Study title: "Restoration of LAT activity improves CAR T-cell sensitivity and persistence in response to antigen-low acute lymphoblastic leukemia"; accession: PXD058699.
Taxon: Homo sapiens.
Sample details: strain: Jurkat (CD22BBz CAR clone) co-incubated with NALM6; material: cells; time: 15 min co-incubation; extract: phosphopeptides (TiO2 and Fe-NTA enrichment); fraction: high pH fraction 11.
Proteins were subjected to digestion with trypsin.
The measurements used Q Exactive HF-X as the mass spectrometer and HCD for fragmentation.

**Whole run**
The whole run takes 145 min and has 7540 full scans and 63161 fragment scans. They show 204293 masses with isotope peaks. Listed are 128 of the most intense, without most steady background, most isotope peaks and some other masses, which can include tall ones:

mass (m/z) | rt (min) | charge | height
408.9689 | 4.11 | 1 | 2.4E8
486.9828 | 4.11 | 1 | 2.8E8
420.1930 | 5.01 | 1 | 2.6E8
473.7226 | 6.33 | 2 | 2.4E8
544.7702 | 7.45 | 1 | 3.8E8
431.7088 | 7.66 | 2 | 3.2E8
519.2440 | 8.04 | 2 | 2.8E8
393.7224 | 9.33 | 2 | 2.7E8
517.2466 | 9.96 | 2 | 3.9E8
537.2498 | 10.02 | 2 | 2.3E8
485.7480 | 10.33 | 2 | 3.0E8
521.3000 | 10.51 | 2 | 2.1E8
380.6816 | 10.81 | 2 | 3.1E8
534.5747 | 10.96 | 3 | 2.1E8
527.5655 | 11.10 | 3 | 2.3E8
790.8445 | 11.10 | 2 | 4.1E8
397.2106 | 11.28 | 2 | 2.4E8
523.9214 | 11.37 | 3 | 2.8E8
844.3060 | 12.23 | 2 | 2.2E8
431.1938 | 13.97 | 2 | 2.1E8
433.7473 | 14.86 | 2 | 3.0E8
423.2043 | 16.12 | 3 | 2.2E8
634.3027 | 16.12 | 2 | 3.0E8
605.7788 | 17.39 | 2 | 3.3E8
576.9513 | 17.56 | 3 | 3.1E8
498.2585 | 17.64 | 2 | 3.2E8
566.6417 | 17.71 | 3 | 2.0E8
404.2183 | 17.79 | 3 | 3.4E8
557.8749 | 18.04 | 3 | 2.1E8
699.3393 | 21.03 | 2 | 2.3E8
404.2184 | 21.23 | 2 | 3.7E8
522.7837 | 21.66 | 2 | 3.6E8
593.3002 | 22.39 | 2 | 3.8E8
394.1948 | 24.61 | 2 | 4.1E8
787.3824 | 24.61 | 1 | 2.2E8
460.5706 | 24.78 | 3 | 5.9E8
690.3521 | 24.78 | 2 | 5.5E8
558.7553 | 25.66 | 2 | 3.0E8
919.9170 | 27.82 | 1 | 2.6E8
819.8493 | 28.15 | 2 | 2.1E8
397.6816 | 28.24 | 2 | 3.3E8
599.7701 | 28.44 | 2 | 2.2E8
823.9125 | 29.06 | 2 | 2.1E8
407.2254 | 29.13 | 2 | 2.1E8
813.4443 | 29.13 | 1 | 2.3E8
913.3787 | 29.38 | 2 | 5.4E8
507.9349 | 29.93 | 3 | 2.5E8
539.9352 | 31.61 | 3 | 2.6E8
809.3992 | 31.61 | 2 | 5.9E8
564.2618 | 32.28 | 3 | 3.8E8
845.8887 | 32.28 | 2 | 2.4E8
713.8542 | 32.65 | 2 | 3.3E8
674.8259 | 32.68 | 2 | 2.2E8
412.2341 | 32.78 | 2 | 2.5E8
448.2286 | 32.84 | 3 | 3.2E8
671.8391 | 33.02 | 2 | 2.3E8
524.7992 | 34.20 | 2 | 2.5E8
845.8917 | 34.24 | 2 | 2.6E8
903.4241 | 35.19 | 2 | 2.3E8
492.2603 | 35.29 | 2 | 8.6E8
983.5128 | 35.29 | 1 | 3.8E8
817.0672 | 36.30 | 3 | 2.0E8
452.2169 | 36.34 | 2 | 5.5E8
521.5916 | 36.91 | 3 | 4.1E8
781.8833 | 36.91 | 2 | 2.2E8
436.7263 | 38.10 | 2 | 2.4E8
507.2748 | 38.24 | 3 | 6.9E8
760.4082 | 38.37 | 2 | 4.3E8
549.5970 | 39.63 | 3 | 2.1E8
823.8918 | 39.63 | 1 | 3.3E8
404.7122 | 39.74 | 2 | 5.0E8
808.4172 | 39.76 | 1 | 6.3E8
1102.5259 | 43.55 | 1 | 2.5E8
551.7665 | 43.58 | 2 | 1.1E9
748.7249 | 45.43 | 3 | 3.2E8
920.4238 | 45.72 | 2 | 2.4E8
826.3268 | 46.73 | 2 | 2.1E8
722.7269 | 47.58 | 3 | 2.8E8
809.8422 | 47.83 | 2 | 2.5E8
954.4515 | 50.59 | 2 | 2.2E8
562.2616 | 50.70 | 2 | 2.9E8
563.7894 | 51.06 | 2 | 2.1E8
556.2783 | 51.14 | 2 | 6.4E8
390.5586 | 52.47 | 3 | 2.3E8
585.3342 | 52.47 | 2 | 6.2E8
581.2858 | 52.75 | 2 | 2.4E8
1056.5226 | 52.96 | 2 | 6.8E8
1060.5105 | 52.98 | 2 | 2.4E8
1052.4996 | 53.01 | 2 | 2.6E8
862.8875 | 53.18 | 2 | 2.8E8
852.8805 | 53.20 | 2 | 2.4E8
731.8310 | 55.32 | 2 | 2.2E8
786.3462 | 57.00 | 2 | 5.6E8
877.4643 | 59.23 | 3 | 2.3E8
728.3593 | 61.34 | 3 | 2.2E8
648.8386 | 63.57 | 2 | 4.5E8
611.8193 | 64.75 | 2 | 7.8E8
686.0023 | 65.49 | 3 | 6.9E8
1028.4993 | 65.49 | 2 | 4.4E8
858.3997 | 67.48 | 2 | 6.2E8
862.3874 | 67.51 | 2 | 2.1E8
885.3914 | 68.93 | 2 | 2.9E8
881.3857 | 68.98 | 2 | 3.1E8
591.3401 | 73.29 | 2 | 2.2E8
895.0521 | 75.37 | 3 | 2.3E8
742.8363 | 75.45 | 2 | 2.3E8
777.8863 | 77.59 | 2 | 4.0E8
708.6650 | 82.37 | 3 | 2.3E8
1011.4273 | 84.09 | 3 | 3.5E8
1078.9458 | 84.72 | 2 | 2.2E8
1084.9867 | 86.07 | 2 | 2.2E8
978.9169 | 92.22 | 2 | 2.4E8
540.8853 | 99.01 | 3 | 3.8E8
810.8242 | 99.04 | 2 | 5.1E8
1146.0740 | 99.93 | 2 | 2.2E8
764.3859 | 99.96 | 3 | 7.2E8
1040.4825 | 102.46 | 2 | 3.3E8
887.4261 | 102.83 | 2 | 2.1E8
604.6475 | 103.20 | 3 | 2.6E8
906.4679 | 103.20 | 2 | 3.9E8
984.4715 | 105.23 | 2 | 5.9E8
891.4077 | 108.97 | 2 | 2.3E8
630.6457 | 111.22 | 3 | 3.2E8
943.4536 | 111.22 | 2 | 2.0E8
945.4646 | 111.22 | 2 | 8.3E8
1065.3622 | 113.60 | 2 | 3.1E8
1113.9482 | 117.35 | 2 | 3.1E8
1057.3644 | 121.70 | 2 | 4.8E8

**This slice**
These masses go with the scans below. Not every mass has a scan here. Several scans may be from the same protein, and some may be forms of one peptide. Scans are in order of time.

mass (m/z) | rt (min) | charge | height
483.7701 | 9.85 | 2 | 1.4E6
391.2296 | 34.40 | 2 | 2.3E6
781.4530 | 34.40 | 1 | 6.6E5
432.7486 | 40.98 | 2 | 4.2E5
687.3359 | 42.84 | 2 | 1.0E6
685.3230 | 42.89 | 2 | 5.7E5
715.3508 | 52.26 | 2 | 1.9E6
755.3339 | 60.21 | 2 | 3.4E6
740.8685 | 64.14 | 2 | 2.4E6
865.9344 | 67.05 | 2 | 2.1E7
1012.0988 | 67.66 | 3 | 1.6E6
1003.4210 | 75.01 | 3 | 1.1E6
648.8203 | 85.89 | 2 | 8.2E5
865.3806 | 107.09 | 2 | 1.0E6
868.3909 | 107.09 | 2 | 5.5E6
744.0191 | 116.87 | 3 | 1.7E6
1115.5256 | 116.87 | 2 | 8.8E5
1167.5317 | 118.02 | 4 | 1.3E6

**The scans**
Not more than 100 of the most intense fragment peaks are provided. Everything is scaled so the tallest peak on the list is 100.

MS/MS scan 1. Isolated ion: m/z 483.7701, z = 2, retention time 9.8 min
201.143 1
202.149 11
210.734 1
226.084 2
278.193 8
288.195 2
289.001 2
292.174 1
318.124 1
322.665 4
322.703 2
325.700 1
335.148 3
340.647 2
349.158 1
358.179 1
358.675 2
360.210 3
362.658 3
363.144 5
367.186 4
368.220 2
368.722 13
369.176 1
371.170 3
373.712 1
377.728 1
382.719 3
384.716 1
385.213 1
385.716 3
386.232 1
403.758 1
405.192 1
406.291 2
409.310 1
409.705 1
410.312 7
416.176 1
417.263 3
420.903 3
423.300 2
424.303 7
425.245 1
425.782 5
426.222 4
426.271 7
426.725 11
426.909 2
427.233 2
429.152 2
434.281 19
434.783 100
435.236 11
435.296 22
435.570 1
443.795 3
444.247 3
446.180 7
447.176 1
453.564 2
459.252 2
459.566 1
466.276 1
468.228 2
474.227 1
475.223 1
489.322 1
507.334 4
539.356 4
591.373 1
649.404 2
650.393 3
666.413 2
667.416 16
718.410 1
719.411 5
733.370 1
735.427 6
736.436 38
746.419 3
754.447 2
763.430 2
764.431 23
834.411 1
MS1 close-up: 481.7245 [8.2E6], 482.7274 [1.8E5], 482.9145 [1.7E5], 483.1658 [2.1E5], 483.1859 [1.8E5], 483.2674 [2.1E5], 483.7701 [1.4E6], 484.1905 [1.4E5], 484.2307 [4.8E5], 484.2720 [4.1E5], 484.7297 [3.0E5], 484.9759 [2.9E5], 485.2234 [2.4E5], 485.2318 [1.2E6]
Putative IDs:
1. K[Label:2H(4)]S[Phospho]QEK[Label:2H(4)]PR[Label:13C(6)]	very high, 99%
Protein: Aspartate--tRNA ligase, cytoplasmic (DARS1, P14868)
Fragment annotation: b2-H3PO4 = 202.149; y2 = 278.193; y5-NH3^2 = 325.700; y6-H3PO4^2 = 368.722; y3 = 410.312; prec-H3PO4^2 = 434.783; b4-H3PO4 = 459.252; y4 = 539.356; b5-H3PO4 = 591.373; y5-H2O = 649.404; y5-NH3 = 650.393; y5 = 667.416; y6-H3PO4 = 736.436; y6 = 834.411

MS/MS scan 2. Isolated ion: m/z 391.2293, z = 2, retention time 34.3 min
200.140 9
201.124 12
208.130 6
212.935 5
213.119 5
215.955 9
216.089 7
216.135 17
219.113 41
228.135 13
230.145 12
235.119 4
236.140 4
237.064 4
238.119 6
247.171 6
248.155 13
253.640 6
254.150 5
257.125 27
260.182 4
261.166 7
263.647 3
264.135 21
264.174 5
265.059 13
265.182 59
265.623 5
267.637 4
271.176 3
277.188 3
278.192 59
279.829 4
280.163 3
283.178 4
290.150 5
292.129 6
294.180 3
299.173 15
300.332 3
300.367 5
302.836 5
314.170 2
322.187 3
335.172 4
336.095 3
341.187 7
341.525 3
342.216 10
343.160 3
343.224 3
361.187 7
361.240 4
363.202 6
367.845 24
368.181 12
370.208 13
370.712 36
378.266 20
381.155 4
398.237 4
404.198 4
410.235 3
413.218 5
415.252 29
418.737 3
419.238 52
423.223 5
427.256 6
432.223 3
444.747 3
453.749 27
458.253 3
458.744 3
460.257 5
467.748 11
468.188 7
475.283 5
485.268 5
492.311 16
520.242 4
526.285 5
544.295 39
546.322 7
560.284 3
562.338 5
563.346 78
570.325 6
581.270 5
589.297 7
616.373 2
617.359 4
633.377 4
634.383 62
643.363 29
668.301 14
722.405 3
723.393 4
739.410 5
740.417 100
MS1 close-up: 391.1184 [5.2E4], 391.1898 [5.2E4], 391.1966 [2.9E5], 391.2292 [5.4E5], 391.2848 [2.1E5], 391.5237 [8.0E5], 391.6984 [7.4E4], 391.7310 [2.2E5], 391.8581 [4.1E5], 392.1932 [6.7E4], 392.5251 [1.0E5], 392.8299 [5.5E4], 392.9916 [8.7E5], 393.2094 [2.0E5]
Putative IDs:
1. FAANINK[Label:2H(4)]	very high, 99%
Protein: Aspartate--tRNA ligase, cytoplasmic (DARS1, P14868)
Fragment annotation: b2 = 219.113; y2-H2O = 247.171; y2-NH3 = 248.155; internal AAN = 257.125; y2 = 265.182; b3 = 290.150; internal ANI = 299.173; y3-NH3 = 361.240; internal AANI = 370.208; y3 = 378.266; b4 = 404.198; internal ANIN = 413.218; y4-NH3 = 475.283; y4 = 492.311; y5-NH3 = 546.322; y5 = 563.346; y6-NH3 = 617.359; y6 = 634.383

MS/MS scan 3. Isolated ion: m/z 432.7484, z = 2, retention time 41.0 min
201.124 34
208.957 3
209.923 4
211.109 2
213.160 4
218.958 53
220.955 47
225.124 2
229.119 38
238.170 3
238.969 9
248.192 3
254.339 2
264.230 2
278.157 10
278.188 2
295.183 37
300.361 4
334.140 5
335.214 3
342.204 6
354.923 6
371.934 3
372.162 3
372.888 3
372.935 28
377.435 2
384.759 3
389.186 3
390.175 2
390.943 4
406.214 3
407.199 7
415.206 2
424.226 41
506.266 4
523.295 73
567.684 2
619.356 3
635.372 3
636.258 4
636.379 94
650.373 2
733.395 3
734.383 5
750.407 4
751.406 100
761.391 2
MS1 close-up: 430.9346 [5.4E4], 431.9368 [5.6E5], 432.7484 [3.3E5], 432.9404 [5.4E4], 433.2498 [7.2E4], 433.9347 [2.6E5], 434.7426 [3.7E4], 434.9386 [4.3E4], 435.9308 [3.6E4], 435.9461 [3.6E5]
Putative IDs:
1. IDIVENR[Label:13C(6)]	very high, 99%
Protein: Argininosuccinate synthase (ASS1, P00966)
Fragment annotation: a2 = 201.124; b2-H2O = 211.109; internal IV = 213.160; b2 = 229.119; y2-NH3 = 278.157; y2 = 295.183; b3 = 342.204; y3-H2O = 406.214; y3-NH3 = 407.199; y3 = 424.226; y4-NH3 = 506.266; y4 = 523.295; y5-NH3 = 619.356; y5 = 636.379; y6-H2O = 733.395; y6-NH3 = 734.383; y6 = 751.406

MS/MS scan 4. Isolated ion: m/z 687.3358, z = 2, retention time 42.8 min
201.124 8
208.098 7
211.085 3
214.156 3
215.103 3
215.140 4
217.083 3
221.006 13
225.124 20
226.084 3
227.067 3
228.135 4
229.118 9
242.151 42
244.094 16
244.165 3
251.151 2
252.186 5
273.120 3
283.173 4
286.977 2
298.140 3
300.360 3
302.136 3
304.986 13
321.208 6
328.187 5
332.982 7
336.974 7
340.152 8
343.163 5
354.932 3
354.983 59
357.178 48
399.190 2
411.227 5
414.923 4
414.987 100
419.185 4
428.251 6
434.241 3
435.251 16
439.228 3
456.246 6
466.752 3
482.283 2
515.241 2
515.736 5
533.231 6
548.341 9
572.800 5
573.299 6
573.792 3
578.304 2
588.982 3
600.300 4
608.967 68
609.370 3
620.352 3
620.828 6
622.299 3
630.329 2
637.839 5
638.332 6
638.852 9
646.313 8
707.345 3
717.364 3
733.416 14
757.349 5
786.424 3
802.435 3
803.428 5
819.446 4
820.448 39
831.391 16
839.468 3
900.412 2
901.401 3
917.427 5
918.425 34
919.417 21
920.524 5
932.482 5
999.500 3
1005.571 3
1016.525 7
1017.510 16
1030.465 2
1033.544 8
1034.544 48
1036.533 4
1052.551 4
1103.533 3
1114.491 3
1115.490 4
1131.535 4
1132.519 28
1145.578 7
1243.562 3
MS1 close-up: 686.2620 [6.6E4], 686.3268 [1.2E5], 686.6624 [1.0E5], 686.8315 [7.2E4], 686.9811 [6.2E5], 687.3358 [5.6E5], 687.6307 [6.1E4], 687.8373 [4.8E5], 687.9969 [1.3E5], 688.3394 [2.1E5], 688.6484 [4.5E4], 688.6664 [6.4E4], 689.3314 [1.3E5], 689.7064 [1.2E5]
Putative IDs:
1. LQDVSGQLNS[Phospho]TK[Label:2H(4)]	high, 90%
2. LQDVSGQLNST[Phospho]K[Label:2H(4)]	very low, 5%
Protein: Bromodomain-containing protein 2 (BRD2, P25440)
Fragment annotation for the leading candidate: a2 = 214.156; internal DV = 215.103; b2-NH3 = 225.124; internal LN = 228.135; b2 = 242.151; internal QD = 244.094; y2 = 252.186; internal SGQ = 273.120; internal DVS = 302.136; y3-H3PO4 = 321.208; b3-NH3 = 340.152; internal QDV = 343.163; b3 = 357.178; y3 = 419.185; a4 = 428.251; y4-H3PO4 = 435.251; b4 = 456.246; y4 = 533.231; y5-H3PO4 = 548.341; b6 = 600.300; y5 = 646.313; y7-H3PO4 = 733.416; y6-NH3 = 757.349; y8-H3PO4 = 820.448; y7 = 831.391; y8-H2O = 900.412; y8-NH3 = 901.401; y8 = 918.425; y10-H3PO4 = 1034.544; y10-NH3 = 1115.490; y10 = 1132.519; y11-NH3 = 1243.562

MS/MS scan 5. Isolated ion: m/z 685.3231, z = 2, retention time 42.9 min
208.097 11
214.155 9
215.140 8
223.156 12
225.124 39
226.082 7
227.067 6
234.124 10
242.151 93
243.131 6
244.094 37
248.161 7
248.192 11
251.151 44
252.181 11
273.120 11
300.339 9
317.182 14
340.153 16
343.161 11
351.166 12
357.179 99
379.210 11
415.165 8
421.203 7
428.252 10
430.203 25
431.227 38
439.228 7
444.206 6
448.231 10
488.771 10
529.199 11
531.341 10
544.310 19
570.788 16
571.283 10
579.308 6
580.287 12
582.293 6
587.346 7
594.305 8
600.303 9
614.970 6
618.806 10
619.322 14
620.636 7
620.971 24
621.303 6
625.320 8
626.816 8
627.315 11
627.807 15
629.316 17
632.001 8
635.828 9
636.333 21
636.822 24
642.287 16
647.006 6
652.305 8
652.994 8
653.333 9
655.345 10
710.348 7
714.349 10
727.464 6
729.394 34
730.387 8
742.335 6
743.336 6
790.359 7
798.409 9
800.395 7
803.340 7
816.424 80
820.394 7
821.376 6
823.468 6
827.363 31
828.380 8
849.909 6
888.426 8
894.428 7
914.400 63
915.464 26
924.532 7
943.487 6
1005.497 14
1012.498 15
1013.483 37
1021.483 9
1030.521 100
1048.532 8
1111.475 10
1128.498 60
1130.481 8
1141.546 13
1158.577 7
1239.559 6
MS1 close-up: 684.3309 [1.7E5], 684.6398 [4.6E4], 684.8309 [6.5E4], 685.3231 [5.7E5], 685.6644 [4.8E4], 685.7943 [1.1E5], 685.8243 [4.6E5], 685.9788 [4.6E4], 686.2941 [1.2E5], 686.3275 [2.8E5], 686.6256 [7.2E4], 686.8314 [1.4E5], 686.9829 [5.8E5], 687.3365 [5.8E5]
Compared with scan 4, this peptide measures about 4.03 Da lighter. Shared peaks include that scan's b2, b3 and b6. Moved by the same mass: that scan's y2 to 248.161, y3 to 415.165, y4 to 529.199, y5 to 642.287, y7 to 827.363.
Putative IDs:
1. LQDVSGQLNS[Phospho]TK	high, 90%
2. LQDVSGQLNST[Phospho]K	very low, 10%
Protein: Bromodomain-containing protein 2 (BRD2, P25440)
Fragment annotation for the leading candidate: a2 = 214.155; b2-NH3 = 225.124; b2 = 242.151; internal QD = 244.094; y2 = 248.161; internal SGQ = 273.120; y3-H3PO4 = 317.182; b3-NH3 = 340.153; internal QDV = 343.161; b3 = 357.179; y3 = 415.165; y4-H3PO4 = 431.227; y4 = 529.199; y5-H3PO4 = 544.310; b6-H2O = 582.293; b6 = 600.303; prec-H3PO4^2 = 636.333; y5 = 642.287; b7-H2O = 710.348; y7-H3PO4 = 729.394; y8-H3PO4 = 816.424; y7 = 827.363; y8 = 914.400; y9 = 1013.483; y10-H3PO4 = 1030.521; y10-NH3 = 1111.475; y10 = 1128.498; y11-H3PO4 = 1158.577

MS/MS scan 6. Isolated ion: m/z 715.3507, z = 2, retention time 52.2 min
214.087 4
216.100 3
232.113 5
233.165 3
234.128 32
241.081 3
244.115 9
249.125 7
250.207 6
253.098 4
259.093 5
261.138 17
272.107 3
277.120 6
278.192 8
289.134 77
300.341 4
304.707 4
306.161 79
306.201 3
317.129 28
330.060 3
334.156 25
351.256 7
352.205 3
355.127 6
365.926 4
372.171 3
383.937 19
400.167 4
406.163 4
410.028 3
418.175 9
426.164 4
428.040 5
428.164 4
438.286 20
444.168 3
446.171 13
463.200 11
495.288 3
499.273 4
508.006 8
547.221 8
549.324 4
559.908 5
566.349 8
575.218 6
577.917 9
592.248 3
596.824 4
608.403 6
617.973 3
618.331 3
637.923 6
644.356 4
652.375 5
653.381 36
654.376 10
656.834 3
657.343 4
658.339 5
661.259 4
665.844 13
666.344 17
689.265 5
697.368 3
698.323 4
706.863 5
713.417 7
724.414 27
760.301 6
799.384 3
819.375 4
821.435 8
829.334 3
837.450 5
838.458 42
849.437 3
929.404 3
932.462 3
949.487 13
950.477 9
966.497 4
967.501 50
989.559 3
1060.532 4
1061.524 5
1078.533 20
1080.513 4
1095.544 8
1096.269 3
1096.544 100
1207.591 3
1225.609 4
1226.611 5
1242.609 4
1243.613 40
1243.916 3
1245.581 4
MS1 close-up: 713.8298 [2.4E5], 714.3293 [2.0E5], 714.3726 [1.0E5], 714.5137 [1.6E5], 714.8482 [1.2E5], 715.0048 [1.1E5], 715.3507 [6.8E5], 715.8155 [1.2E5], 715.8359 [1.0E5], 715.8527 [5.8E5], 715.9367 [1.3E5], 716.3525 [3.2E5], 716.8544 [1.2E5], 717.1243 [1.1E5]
Putative IDs:
1. WFEENASQSTVK[Label:2H(4)]	very high, 99%
Protein: Interleukin enhancer-binding factor 2 (ILF2, Q12905)
Fragment annotation: internal SQ = 216.100; internal EE-H2O = 241.081; internal FE-CO = 249.125; y2 = 250.207; internal EE = 259.093; internal FE = 277.120; a2 = 306.161; b2 = 334.156; y3 = 351.256; internal FEE = 406.163; y4 = 438.286; b3 = 463.200; y5-NH3 = 549.324; y5 = 566.349; y6 = 653.381; y7 = 724.414; b6-NH3 = 760.301; y8-NH3 = 821.435; y8 = 838.458; y9-H2O = 949.487; y9-NH3 = 950.477; y9 = 967.501; y10-H2O = 1078.533; y10 = 1096.544; y11-H2O = 1225.609; y11-H2O M+1 = 1226.611; y11 = 1243.613

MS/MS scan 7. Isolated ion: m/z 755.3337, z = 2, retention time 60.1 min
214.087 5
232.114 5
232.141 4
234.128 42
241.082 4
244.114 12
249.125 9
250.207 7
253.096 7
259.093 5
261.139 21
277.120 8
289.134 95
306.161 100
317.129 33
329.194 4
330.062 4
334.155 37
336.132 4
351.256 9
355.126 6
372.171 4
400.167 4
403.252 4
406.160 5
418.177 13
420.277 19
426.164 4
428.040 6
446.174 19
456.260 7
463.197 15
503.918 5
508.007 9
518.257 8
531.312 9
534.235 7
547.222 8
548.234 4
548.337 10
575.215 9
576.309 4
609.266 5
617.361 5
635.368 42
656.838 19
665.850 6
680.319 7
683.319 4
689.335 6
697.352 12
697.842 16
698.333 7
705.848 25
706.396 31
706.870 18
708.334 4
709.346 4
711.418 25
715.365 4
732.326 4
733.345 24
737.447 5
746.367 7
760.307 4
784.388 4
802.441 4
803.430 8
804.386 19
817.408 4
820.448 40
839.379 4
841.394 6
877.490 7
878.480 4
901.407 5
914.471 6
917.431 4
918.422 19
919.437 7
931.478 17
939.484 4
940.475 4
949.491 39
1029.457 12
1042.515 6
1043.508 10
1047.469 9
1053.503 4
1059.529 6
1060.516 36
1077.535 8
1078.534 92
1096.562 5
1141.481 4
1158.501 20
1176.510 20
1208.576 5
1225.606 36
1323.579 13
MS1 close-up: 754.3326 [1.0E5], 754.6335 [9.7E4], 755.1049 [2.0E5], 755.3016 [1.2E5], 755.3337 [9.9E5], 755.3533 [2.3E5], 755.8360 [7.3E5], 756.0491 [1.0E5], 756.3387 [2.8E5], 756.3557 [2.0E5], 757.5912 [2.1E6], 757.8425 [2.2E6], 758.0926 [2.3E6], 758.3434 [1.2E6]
Relative to scan 6, the neutral mass is about 79.97 Da heavier. The peaks in common include that scan's b2, b3, y2 and y3. Shifted by that mass: that scan's y4 to 518.257, y6 to 733.345, y7 to 804.386, y8 to 918.422, y9 to 1047.469.
Putative IDs:
1. WFEENASQS[Phospho]TVK[Label:2H(4)]	high, 95%
Protein: Interleukin enhancer-binding factor 2 (ILF2, Q12905)
Fragment annotation: internal EE-H2O = 241.082; internal FE-CO = 249.125; y2 = 250.207; internal EE = 259.093; internal FE = 277.120; a2 = 306.161; b2 = 334.155; y3 = 351.256; internal FEE = 406.160; y4-H3PO4 = 420.277; b3 = 463.197; y4 = 518.257; y5-H3PO4 = 548.337; y6-H3PO4 = 635.368; y6 = 733.345; y7 = 804.386; y8-H3PO4 = 820.448; y8-NH3 = 901.407; y8 = 918.422; y9-H3PO4 = 949.491; y9-H2O = 1029.457; y9 = 1047.469; y10-H3PO4 = 1078.534; y10-H2O = 1158.501; y10 = 1176.510; y11-H3PO4 = 1225.606; y11 = 1323.579

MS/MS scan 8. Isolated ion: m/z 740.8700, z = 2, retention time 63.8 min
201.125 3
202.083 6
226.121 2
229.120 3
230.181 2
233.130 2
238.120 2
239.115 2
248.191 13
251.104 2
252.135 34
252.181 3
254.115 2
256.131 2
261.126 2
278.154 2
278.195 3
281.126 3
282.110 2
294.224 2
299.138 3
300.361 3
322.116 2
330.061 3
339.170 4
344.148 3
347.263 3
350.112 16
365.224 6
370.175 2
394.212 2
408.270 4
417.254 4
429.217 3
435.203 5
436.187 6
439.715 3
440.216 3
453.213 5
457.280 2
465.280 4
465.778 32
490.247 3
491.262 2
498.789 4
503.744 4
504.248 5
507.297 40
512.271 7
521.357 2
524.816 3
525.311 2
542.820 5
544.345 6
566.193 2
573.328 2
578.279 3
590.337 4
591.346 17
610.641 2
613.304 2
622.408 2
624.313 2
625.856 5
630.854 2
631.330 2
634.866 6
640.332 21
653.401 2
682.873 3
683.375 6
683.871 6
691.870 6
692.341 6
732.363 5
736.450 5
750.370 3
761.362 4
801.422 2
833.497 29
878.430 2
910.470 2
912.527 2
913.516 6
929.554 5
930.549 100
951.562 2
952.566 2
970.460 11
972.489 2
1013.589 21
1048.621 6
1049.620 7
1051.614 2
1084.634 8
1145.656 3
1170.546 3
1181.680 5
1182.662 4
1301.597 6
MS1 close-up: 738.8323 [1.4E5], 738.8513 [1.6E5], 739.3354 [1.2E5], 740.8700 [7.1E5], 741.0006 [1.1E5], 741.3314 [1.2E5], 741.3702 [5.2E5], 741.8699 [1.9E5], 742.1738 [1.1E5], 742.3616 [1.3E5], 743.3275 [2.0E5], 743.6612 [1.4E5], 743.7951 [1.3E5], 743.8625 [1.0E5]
Putative IDs:
1. NSPAT[Phospho]PPNTLNLR[Label:13C(6)]	very high, 99%
Protein: Amyloid beta precursor protein binding family B member 2 (APBB2, Q92870)
Fragment annotation: b2 = 202.083; internal SPA-H2O = 238.120; internal SPA = 256.131; b3-H2O = 281.126; b3-NH3 = 282.110; y2 = 294.224; b3 = 299.138; internal PAT[Phospho] = 350.112; b4 = 370.175; y3 = 408.270; y7^2 = 417.254; b5-H3PO4 = 453.213; y8^2 = 465.778; y9-H3PO4^2 = 507.297; y4 = 521.357; y10-H3PO4^2 = 542.820; y11-H3PO4^2 = 591.346; y5 = 622.408; y11-H2O^2 = 631.330; y12-H3PO4^2 = 634.866; y11^2 = 640.332; prec-H3PO4^2 = 691.870; prec-NH3^2 = 732.363; y6 = 736.450; b8-H3PO4 = 761.362; y7 = 833.497; y8-H2O = 912.527; y8-NH3 = 913.516; y8 = 930.549; y9-H3PO4 = 1013.589; y10-H3PO4 = 1084.634; y11-H3PO4 = 1181.680

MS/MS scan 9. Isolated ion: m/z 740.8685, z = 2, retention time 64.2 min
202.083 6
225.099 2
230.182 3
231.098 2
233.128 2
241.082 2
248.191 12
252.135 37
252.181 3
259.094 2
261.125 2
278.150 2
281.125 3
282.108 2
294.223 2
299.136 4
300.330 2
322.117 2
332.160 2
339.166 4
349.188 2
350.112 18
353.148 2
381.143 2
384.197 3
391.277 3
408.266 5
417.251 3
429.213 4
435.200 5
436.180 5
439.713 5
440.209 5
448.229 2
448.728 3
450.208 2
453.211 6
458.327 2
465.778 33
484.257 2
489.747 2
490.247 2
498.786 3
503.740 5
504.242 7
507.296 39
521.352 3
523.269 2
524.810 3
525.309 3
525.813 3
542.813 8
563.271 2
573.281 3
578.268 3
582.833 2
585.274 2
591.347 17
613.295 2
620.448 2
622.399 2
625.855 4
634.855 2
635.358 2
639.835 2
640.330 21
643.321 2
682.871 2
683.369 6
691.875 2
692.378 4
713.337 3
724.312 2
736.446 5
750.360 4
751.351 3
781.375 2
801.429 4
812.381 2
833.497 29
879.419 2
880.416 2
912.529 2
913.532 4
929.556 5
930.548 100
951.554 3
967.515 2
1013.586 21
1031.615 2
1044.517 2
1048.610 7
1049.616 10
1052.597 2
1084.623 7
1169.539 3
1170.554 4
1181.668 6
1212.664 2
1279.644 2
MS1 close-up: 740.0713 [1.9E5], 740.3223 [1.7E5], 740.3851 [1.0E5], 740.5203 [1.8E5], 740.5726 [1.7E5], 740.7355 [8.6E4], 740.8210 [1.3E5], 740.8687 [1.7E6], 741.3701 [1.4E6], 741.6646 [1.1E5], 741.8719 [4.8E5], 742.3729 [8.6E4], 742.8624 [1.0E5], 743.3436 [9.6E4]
The same precursor as scan 8 and at about the same time. Shared peaks include scan 8's y4, y5, y6, y7, y7^2, y8, y8^2 and y11^2.
Putative IDs:
1. NSPAT[Phospho]PPNTLNLR[Label:13C(6)]	very high, 99%
Protein: Amyloid beta precursor protein binding family B member 2 (APBB2, Q92870)
Fragment annotation: b2 = 202.083; b3-H2O = 281.125; b3-NH3 = 282.108; y2 = 294.223; b3 = 299.136; internal PAT[Phospho] = 350.112; b4-NH3 = 353.148; y3 = 408.266; y7^2 = 417.251; b5-H3PO4 = 453.211; y8^2 = 465.778; y9-H3PO4^2 = 507.296; y4 = 521.352; y10-H3PO4^2 = 542.813; y11-H3PO4^2 = 591.347; y5 = 622.399; y12-H3PO4^2 = 634.855; y12-H3PO4^2 M+1 = 635.358; y11^2 = 640.330; prec-H3PO4^2 = 691.875; y6 = 736.446; y7 = 833.497; y8-H2O = 912.529; y8-NH3 = 913.532; y8 = 930.548; y9-H3PO4 = 1013.586; y10-H3PO4 = 1084.623; y11-H3PO4 = 1181.668; y11 = 1279.644

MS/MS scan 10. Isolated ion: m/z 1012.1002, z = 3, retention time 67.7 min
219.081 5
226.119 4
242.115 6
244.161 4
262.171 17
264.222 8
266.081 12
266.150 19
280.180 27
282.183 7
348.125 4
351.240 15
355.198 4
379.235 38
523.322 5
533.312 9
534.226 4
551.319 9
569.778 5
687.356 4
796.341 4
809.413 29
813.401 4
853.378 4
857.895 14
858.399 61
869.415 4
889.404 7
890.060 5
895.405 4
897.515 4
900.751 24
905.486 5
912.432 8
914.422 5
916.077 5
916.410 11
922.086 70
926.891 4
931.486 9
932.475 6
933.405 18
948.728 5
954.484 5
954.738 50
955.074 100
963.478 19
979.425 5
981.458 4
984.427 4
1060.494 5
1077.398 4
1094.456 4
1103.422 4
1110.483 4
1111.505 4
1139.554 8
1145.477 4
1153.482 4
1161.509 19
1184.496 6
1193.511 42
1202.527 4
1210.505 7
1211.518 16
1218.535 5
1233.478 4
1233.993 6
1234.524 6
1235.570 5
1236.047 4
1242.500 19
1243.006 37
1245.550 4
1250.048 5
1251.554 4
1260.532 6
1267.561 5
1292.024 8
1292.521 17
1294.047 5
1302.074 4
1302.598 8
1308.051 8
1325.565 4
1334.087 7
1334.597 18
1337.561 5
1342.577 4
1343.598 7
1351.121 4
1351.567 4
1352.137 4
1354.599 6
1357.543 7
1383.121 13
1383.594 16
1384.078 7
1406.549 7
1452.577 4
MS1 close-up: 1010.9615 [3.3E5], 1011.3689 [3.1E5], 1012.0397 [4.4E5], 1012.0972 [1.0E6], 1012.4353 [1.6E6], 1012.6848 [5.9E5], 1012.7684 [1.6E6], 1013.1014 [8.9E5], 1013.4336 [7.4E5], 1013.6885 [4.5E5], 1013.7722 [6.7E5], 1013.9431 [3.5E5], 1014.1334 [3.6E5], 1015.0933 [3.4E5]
Putative IDs:
1. TAPPALPTGYDSEEEEES[Phospho]R[Label:13C(6)]PM[Oxidation]SYDEK[Label:2H(4)]	low, 40%
2. TAPPALPTGYDS[Phospho]EEEEESR[Label:13C(6)]PM[Oxidation]SYDEK[Label:2H(4)]	very low, 15%
3. TAPPALPTGYDSEEEEESR[Label:13C(6)]PM[Oxidation]S[Phospho]YDEK[Label:2H(4)]	very low, 15%
Protein: Bromodomain-containing protein 2 (BRD2, P25440), if the peptide is right
Fragment annotation for the leading candidate: y2-H2O = 262.171; y2 = 280.180; a6 = 523.322; b6-H2O = 533.312; b6 = 551.319; y7 = 889.404; y15-H3PO4^2 = 926.891; y24^3 = 954.738; y24^3 M+1 = 955.074; prec-H3PO4^3 = 979.425; y18-H3PO4^2 = 1094.456; y20-H3PO4^2 = 1193.511; y20-H2O^2 = 1233.478; y20-NH3^2 = 1233.993; y20^2 = 1242.500; y20^2 M+1 = 1243.006; y21-H3PO4^2 = 1250.048; y22-H2O^2 = 1325.565; y23-H3PO4^2 = 1334.087; y23-H3PO4^2 M+1 = 1334.597

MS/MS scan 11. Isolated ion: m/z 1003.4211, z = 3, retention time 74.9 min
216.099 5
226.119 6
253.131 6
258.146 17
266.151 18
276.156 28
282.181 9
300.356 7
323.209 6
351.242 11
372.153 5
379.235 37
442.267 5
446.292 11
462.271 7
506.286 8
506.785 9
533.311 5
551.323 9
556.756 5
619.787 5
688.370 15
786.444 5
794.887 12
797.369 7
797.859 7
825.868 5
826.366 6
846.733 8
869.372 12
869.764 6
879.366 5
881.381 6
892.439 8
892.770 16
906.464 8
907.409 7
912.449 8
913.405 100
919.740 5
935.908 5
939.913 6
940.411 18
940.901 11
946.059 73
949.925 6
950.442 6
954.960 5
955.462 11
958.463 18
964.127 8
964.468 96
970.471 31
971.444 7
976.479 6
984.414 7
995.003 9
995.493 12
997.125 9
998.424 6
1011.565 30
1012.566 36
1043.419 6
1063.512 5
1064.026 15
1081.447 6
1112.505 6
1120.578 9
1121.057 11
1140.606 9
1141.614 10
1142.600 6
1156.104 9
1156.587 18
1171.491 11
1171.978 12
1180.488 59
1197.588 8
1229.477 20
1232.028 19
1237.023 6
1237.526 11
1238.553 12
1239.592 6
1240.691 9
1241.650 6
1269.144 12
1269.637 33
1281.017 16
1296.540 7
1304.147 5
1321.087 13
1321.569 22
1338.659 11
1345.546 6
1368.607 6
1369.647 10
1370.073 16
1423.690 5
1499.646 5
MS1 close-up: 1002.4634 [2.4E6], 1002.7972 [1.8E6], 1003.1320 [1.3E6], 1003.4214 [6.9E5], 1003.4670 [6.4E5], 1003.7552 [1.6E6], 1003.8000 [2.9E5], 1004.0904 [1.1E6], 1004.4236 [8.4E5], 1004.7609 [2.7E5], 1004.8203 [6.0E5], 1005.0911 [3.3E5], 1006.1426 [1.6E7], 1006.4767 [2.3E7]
Putative IDs:
1. TAPPALPTGYDS[Phospho]EEEEESRPMSYDEK	moderate, 75%
2. TAPPALPT[Phospho]GYDSEEEEESRPMSYDEK	very low, 10%
Protein: Bromodomain-containing protein 2 (BRD2, P25440)
Fragment annotation for the leading candidate: y2-H2O = 258.146; y2 = 276.156; b6-H2O = 533.311; b6 = 551.323; y9^2 = 556.756; y7 = 869.372; y14^2 = 879.366; y24^3 = 946.059; y18-H3PO4^2 = 1081.447; y9 = 1112.505; y20-H3PO4^2 = 1180.488; y20^2 = 1229.477; y21-H3PO4^2 = 1237.023; y21-H3PO4^2 M+1 = 1237.526; y23-H3PO4^2 = 1321.087; y23^2 = 1370.073; y12 = 1499.646

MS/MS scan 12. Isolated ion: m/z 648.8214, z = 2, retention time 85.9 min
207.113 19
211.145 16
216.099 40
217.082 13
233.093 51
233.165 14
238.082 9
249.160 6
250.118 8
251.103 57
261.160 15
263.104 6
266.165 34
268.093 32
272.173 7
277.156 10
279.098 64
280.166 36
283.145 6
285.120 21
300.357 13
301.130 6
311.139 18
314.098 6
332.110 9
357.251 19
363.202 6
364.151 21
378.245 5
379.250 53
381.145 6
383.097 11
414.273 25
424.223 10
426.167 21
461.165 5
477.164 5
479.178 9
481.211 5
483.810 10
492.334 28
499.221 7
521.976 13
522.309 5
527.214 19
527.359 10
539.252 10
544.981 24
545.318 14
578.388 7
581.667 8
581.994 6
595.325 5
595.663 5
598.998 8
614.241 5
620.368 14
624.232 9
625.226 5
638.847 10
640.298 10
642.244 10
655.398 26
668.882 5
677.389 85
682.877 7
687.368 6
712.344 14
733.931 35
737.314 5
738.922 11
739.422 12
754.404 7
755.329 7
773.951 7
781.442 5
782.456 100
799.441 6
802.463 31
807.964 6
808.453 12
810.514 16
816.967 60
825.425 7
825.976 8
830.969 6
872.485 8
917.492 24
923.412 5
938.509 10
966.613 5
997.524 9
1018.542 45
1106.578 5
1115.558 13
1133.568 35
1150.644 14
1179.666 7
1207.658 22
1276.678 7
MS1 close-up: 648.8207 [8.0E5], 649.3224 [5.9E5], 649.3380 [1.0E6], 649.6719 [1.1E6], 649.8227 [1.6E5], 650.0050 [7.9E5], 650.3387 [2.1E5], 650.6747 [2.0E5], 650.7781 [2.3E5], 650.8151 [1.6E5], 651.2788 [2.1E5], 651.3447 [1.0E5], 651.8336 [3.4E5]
Putative IDs:
1. YDTDFYILDK[Label:2H(4)]	very high, 99%
Protein: Aspartate--tRNA ligase, cytoplasmic (DARS1, P14868)
Fragment annotation: a2 = 251.103; y2 = 266.165; b2 = 279.098; internal DTD-H2O = 314.098; internal DTD = 332.110; internal TDF = 364.151; y3 = 379.250; internal FYI = 424.223; internal DFY = 426.167; b4-H2O = 477.164; internal DTDF = 479.178; y4 = 492.334; internal TDFY = 527.214; internal DFYI = 539.252; b5-H2O = 624.232; b5 = 642.244; y5 = 655.398; y6 = 802.463; y7 = 917.492; y8 = 1018.542; y9-H2O = 1115.558; y9 = 1133.568

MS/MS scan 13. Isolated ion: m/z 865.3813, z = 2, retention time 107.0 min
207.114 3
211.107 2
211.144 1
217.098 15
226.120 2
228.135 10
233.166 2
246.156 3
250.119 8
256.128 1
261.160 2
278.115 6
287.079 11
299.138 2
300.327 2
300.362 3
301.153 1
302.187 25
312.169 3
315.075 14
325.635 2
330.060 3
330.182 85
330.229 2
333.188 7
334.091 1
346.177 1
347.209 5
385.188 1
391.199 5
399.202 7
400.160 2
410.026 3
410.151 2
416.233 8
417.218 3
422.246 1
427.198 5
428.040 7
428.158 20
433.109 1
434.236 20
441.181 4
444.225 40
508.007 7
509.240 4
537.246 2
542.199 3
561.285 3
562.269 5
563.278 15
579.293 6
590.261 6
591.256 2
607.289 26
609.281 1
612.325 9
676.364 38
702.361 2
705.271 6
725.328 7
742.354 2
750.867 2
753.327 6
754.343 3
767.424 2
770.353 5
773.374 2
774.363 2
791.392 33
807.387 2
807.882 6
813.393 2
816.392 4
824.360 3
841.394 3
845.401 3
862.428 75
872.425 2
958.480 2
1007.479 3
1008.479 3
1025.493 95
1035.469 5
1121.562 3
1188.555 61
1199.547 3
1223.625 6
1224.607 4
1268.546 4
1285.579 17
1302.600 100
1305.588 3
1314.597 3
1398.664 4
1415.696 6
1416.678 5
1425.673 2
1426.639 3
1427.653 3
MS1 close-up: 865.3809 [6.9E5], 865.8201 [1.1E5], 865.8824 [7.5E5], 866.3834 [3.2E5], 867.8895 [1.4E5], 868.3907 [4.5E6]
Putative IDs:
1. S[Phospho]FLNYYADLETSAR	very high, 99%
Protein: Amyloid beta precursor protein binding family B member 2 (APBB2, Q92870)
Fragment annotation: b2-H3PO4 = 217.098; internal LN = 228.135; internal FL-CO = 233.166; y2 = 246.156; internal NY-CO = 250.119; internal FL = 261.160; internal NY = 278.115; a2 = 287.079; b2 = 315.075; b3-H3PO4 = 330.182; y3 = 333.188; internal LNY = 391.199; a3 = 400.160; b3-H2O = 410.151; b3 = 428.158; y4 = 434.236; internal NYY = 441.181; b4-H3PO4 = 444.225; b4 = 542.199; y5 = 563.278; b5-H3PO4 = 607.289; y6 = 676.364; b5 = 705.271; b6-H3PO4 = 770.353; y7-H2O = 773.374; y7-NH3 = 774.363; y7 = 791.392; prec-H3PO4^2 = 816.392; b7-H3PO4 = 841.394; y8-NH3 = 845.401; y8 = 862.428; y9-H2O = 1007.479; y9-H2O M+1 = 1008.479; y9 = 1025.493; y10 = 1188.555; y11-NH3 = 1285.579; y11 = 1302.600; y12-NH3 = 1398.664

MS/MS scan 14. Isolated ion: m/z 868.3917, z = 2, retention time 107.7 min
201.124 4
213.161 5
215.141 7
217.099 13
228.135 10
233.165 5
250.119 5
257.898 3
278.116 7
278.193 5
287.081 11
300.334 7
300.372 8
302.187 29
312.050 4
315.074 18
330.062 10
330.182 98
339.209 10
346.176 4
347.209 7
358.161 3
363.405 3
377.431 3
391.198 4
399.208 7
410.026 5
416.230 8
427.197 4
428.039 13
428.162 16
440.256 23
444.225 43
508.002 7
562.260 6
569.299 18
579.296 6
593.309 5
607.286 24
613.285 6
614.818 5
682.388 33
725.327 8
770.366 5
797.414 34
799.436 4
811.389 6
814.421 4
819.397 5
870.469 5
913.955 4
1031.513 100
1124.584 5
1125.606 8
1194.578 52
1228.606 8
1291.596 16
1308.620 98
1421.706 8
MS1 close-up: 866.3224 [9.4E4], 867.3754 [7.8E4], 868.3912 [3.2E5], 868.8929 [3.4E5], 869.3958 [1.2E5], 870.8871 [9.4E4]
Relative to scan 13, the neutral mass is about 6.02 Da heavier. Recurring here: scan 13's b2 and b3. Shifted by that mass: scan 13's y3 to 339.209, y4 to 440.256, y5 to 569.299, y6 to 682.388, y7 to 797.414.
Putative IDs:
1. S[Phospho]FLNYYADLETSAR[Label:13C(6)]	very high, 99%
Protein: Amyloid beta precursor protein binding family B member 2 (APBB2, Q92870)
Fragment annotation: b2-H3PO4 = 217.099; internal LN = 228.135; internal NY-CO = 250.119; internal NY = 278.116; a2 = 287.081; b2 = 315.074; b3-H3PO4 = 330.182; y3 = 339.209; internal DLE = 358.161; internal LNY = 391.198; y7^2 = 399.208; b3 = 428.162; y4 = 440.256; b4-H3PO4 = 444.225; y5 = 569.299; b5-H3PO4 = 607.286; y6 = 682.388; y7 = 797.414; prec-H3PO4^2 = 819.397; y9 = 1031.513; y10 = 1194.578; y11-NH3 = 1291.596; y11 = 1308.620; y12 = 1421.706

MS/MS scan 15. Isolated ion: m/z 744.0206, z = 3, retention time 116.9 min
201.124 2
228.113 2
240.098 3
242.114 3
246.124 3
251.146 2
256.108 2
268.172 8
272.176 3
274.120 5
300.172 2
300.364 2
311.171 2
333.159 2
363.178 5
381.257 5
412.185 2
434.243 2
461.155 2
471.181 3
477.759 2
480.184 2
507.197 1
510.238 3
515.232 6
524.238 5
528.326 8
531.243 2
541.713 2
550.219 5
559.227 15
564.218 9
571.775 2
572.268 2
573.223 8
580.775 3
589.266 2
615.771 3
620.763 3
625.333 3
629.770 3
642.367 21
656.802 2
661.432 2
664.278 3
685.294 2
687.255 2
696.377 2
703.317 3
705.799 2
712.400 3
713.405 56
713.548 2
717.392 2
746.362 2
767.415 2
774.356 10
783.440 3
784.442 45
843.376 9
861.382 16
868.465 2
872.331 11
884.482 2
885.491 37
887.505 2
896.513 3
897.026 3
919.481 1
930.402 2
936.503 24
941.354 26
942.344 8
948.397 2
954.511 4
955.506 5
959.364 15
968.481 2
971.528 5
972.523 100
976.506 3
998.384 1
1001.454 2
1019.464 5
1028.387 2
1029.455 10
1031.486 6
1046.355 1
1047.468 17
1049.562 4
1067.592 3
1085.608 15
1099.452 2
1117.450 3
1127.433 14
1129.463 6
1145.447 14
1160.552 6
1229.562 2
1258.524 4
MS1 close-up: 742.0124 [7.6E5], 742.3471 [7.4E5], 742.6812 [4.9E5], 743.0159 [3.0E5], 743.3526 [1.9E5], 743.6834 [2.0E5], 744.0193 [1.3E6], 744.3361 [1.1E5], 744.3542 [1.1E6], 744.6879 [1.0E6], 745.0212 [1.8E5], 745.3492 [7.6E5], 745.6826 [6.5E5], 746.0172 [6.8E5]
Putative IDs:
1. VGS[Phospho]HPEGGASWLSTAANFLSR[Label:13C(6)]	very high, 99%
Protein: Armadillo repeat-containing protein 1 (ARMC1, Q9NVT9)
Fragment annotation: internal LS = 201.124; internal SW-CO = 246.124; y2-NH3 = 251.146; internal SW-H2O = 256.108; y2 = 268.172; internal WL-CO = 272.176; internal SW = 274.120; internal WL = 300.172; internal ANF = 333.159; b4-H3PO4 = 363.178; y3 = 381.257; internal PEGGA = 412.185; y8-H2O^2 = 434.243; b4 = 461.155; b10-H2O^2 = 471.181; y9-H2O^2 = 477.759; b10^2 = 480.184; b11-H3PO4^2 = 524.238; y4 = 528.326; b11-H2O^2 = 564.218; b11^2 = 573.223; b12-H3PO4^2 = 580.775; b12-H2O^2 = 620.763; b12^2 = 629.770; y5 = 642.367; b13-H2O^2 = 664.278; b6 = 687.255; y6-NH3 = 696.377; b8-H3PO4 = 703.317; y6 = 713.405; y7-NH3 = 767.415; b9-H3PO4 = 774.356; y7 = 784.442; b10-H3PO4 = 861.382; y8-NH3 = 868.465; b9 = 872.331; y8 = 885.491; b10-H2O = 941.354; y9-H2O = 954.511; y9-H2O M+1 = 955.506; b10 = 959.364; y9 = 972.523; b11-H3PO4 = 1047.468; y10-H2O = 1067.592; y10 = 1085.608; a11 = 1117.450; b11-H2O = 1127.433; b11 = 1145.447; b12-H3PO4 = 1160.552; b12 = 1258.524

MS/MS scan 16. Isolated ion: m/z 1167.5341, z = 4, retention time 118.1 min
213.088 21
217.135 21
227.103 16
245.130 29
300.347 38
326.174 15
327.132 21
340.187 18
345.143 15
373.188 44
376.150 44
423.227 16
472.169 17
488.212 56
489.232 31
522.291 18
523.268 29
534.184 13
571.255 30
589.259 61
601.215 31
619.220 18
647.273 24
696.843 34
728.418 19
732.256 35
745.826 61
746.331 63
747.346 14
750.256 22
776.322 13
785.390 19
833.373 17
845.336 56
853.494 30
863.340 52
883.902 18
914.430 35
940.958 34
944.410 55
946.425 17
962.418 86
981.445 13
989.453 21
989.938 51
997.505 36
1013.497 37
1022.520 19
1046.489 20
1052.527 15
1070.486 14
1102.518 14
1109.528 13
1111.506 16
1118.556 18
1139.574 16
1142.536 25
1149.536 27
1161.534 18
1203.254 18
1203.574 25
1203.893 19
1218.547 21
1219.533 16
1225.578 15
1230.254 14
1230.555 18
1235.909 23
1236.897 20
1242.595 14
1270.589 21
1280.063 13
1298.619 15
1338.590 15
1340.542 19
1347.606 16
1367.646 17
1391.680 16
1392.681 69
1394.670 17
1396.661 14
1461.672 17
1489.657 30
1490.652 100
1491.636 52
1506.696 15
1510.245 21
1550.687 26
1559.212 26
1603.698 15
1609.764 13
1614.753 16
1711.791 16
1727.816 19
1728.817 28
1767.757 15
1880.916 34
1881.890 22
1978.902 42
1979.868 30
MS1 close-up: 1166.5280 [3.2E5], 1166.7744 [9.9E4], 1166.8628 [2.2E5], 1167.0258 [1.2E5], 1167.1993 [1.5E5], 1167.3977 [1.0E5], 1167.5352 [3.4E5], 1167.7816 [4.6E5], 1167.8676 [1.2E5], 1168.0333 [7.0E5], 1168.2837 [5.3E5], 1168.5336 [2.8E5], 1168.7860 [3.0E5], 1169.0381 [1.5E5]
Putative IDs:
1. SESGEEMLVPFQDTPVEVEQNTELPDYLPEDES[Phospho]PTK[Label:2H(4)]EQDK[Label:2H(4)]	high, 90%
Protein: Armadillo repeat-containing protein 1 (ARMC1, Q9NVT9)
Fragment annotation: internal PD = 213.088; internal PF-CO = 217.135; internal PE = 227.103; internal PF = 245.130; internal PVE = 326.174; internal QDT-H2O = 327.132; internal ELP = 340.187; internal QDT = 345.143; internal PFQ = 373.188; internal PDY = 376.150; b5-H2O = 472.169; internal PFQD = 488.212; y4 = 523.268; b6-H2O = 601.215; b6 = 619.220; y12-H3PO4^2 = 696.843; b7-H2O = 732.256; y12^2 = 745.826; y12^2 M+1 = 746.331; b7 = 750.256; b8-H2O = 845.336; y7 = 853.494; b8 = 863.340; y14^2 = 883.902; y16-H3PO4^2 = 940.958; b9-H2O = 944.410; b9 = 962.418; y16-NH3^2 = 981.445; y16^2 = 989.938; y17-H3PO4^2 = 997.505; y17^2 = 1046.489; y9 = 1149.536; y19^2 = 1161.534; y20^2 = 1218.547; y31^3 = 1235.909; y22-NH3^2 = 1338.590; y12-H3PO4 = 1392.681; y23^2 = 1396.661; y12 = 1490.652; y26-H3PO4^2 = 1510.245; b14 = 1550.687; y26^2 = 1559.212; y27^2 = 1609.764; y16-H3PO4 = 1880.916; y16 = 1978.902

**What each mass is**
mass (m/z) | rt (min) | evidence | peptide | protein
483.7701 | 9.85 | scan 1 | K[Label:2H(4)]S[Phospho]QEK[Label:2H(4)]PR[Label:13C(6)] | DARS1
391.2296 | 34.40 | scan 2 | FAANINK[Label:2H(4)] | DARS1
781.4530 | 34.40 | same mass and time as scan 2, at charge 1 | FAANINK[Label:2H(4)] | DARS1
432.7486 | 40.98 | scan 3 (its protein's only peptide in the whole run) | IDIVENR[Label:13C(6)] | ASS1 (rests on one peptide)
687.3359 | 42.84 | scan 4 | LQDVSGQLNS[Phospho]TK[Label:2H(4)] (site uncertain) | BRD2
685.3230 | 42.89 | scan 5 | LQDVSGQLNS[Phospho]TK (site uncertain) | BRD2
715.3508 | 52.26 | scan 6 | WFEENASQSTVK[Label:2H(4)] | ILF2
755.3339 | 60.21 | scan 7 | WFEENASQS[Phospho]TVK[Label:2H(4)] | ILF2
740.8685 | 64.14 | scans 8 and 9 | NSPAT[Phospho]PPNTLNLR[Label:13C(6)] | APBB2
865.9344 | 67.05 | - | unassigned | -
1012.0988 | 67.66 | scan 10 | TAPPALPTGYDSEEEEES[Phospho]R[Label:13C(6)]PM[Oxidation]SYDEK[Label:2H(4)] (only a guess) | BRD2, if the peptide is right
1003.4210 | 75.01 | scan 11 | TAPPALPTGYDS[Phospho]EEEEESRPMSYDEK (site uncertain) | BRD2
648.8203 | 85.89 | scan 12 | YDTDFYILDK[Label:2H(4)] | DARS1
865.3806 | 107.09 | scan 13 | S[Phospho]FLNYYADLETSAR | APBB2
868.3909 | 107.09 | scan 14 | S[Phospho]FLNYYADLETSAR[Label:13C(6)] | APBB2
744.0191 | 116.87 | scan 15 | VGS[Phospho]HPEGGASWLSTAANFLSR[Label:13C(6)] | ARMC1
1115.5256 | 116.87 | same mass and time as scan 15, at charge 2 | VGS[Phospho]HPEGGASWLSTAANFLSR[Label:13C(6)] | ARMC1
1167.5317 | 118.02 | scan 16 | SESGEEMLVPFQDTPVEVEQNTELPDYLPEDES[Phospho]PTK[Label:2H(4)]EQDK[Label:2H(4)] | ARMC1

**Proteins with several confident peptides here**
- Scans 1, 2 and 12: 3 peptides of Aspartate--tRNA ligase, cytoplasmic (DARS1, P14868). These scans cover residues 9-15, 104-110 and 384-393 of its 501 residues.
- Scans 4, 5 and 11: 2 peptides of Bromodomain-containing protein 2 (BRD2, P25440). These scans cover residues 622-647 and 740-751 of its 801 residues. Scan 10 may belong here too.
- Scans 8, 9, 13 and 14: 2 peptides of Amyloid beta precursor protein binding family B member 2 (APBB2, Q92870). These scans cover residues 30-42 and 160-173 of its 758 residues.
- Scans 15 and 16: 2 peptides of Armadillo repeat-containing protein 1 (ARMC1, Q9NVT9). These scans cover residues 214-253 and 258-278 of its 282 residues.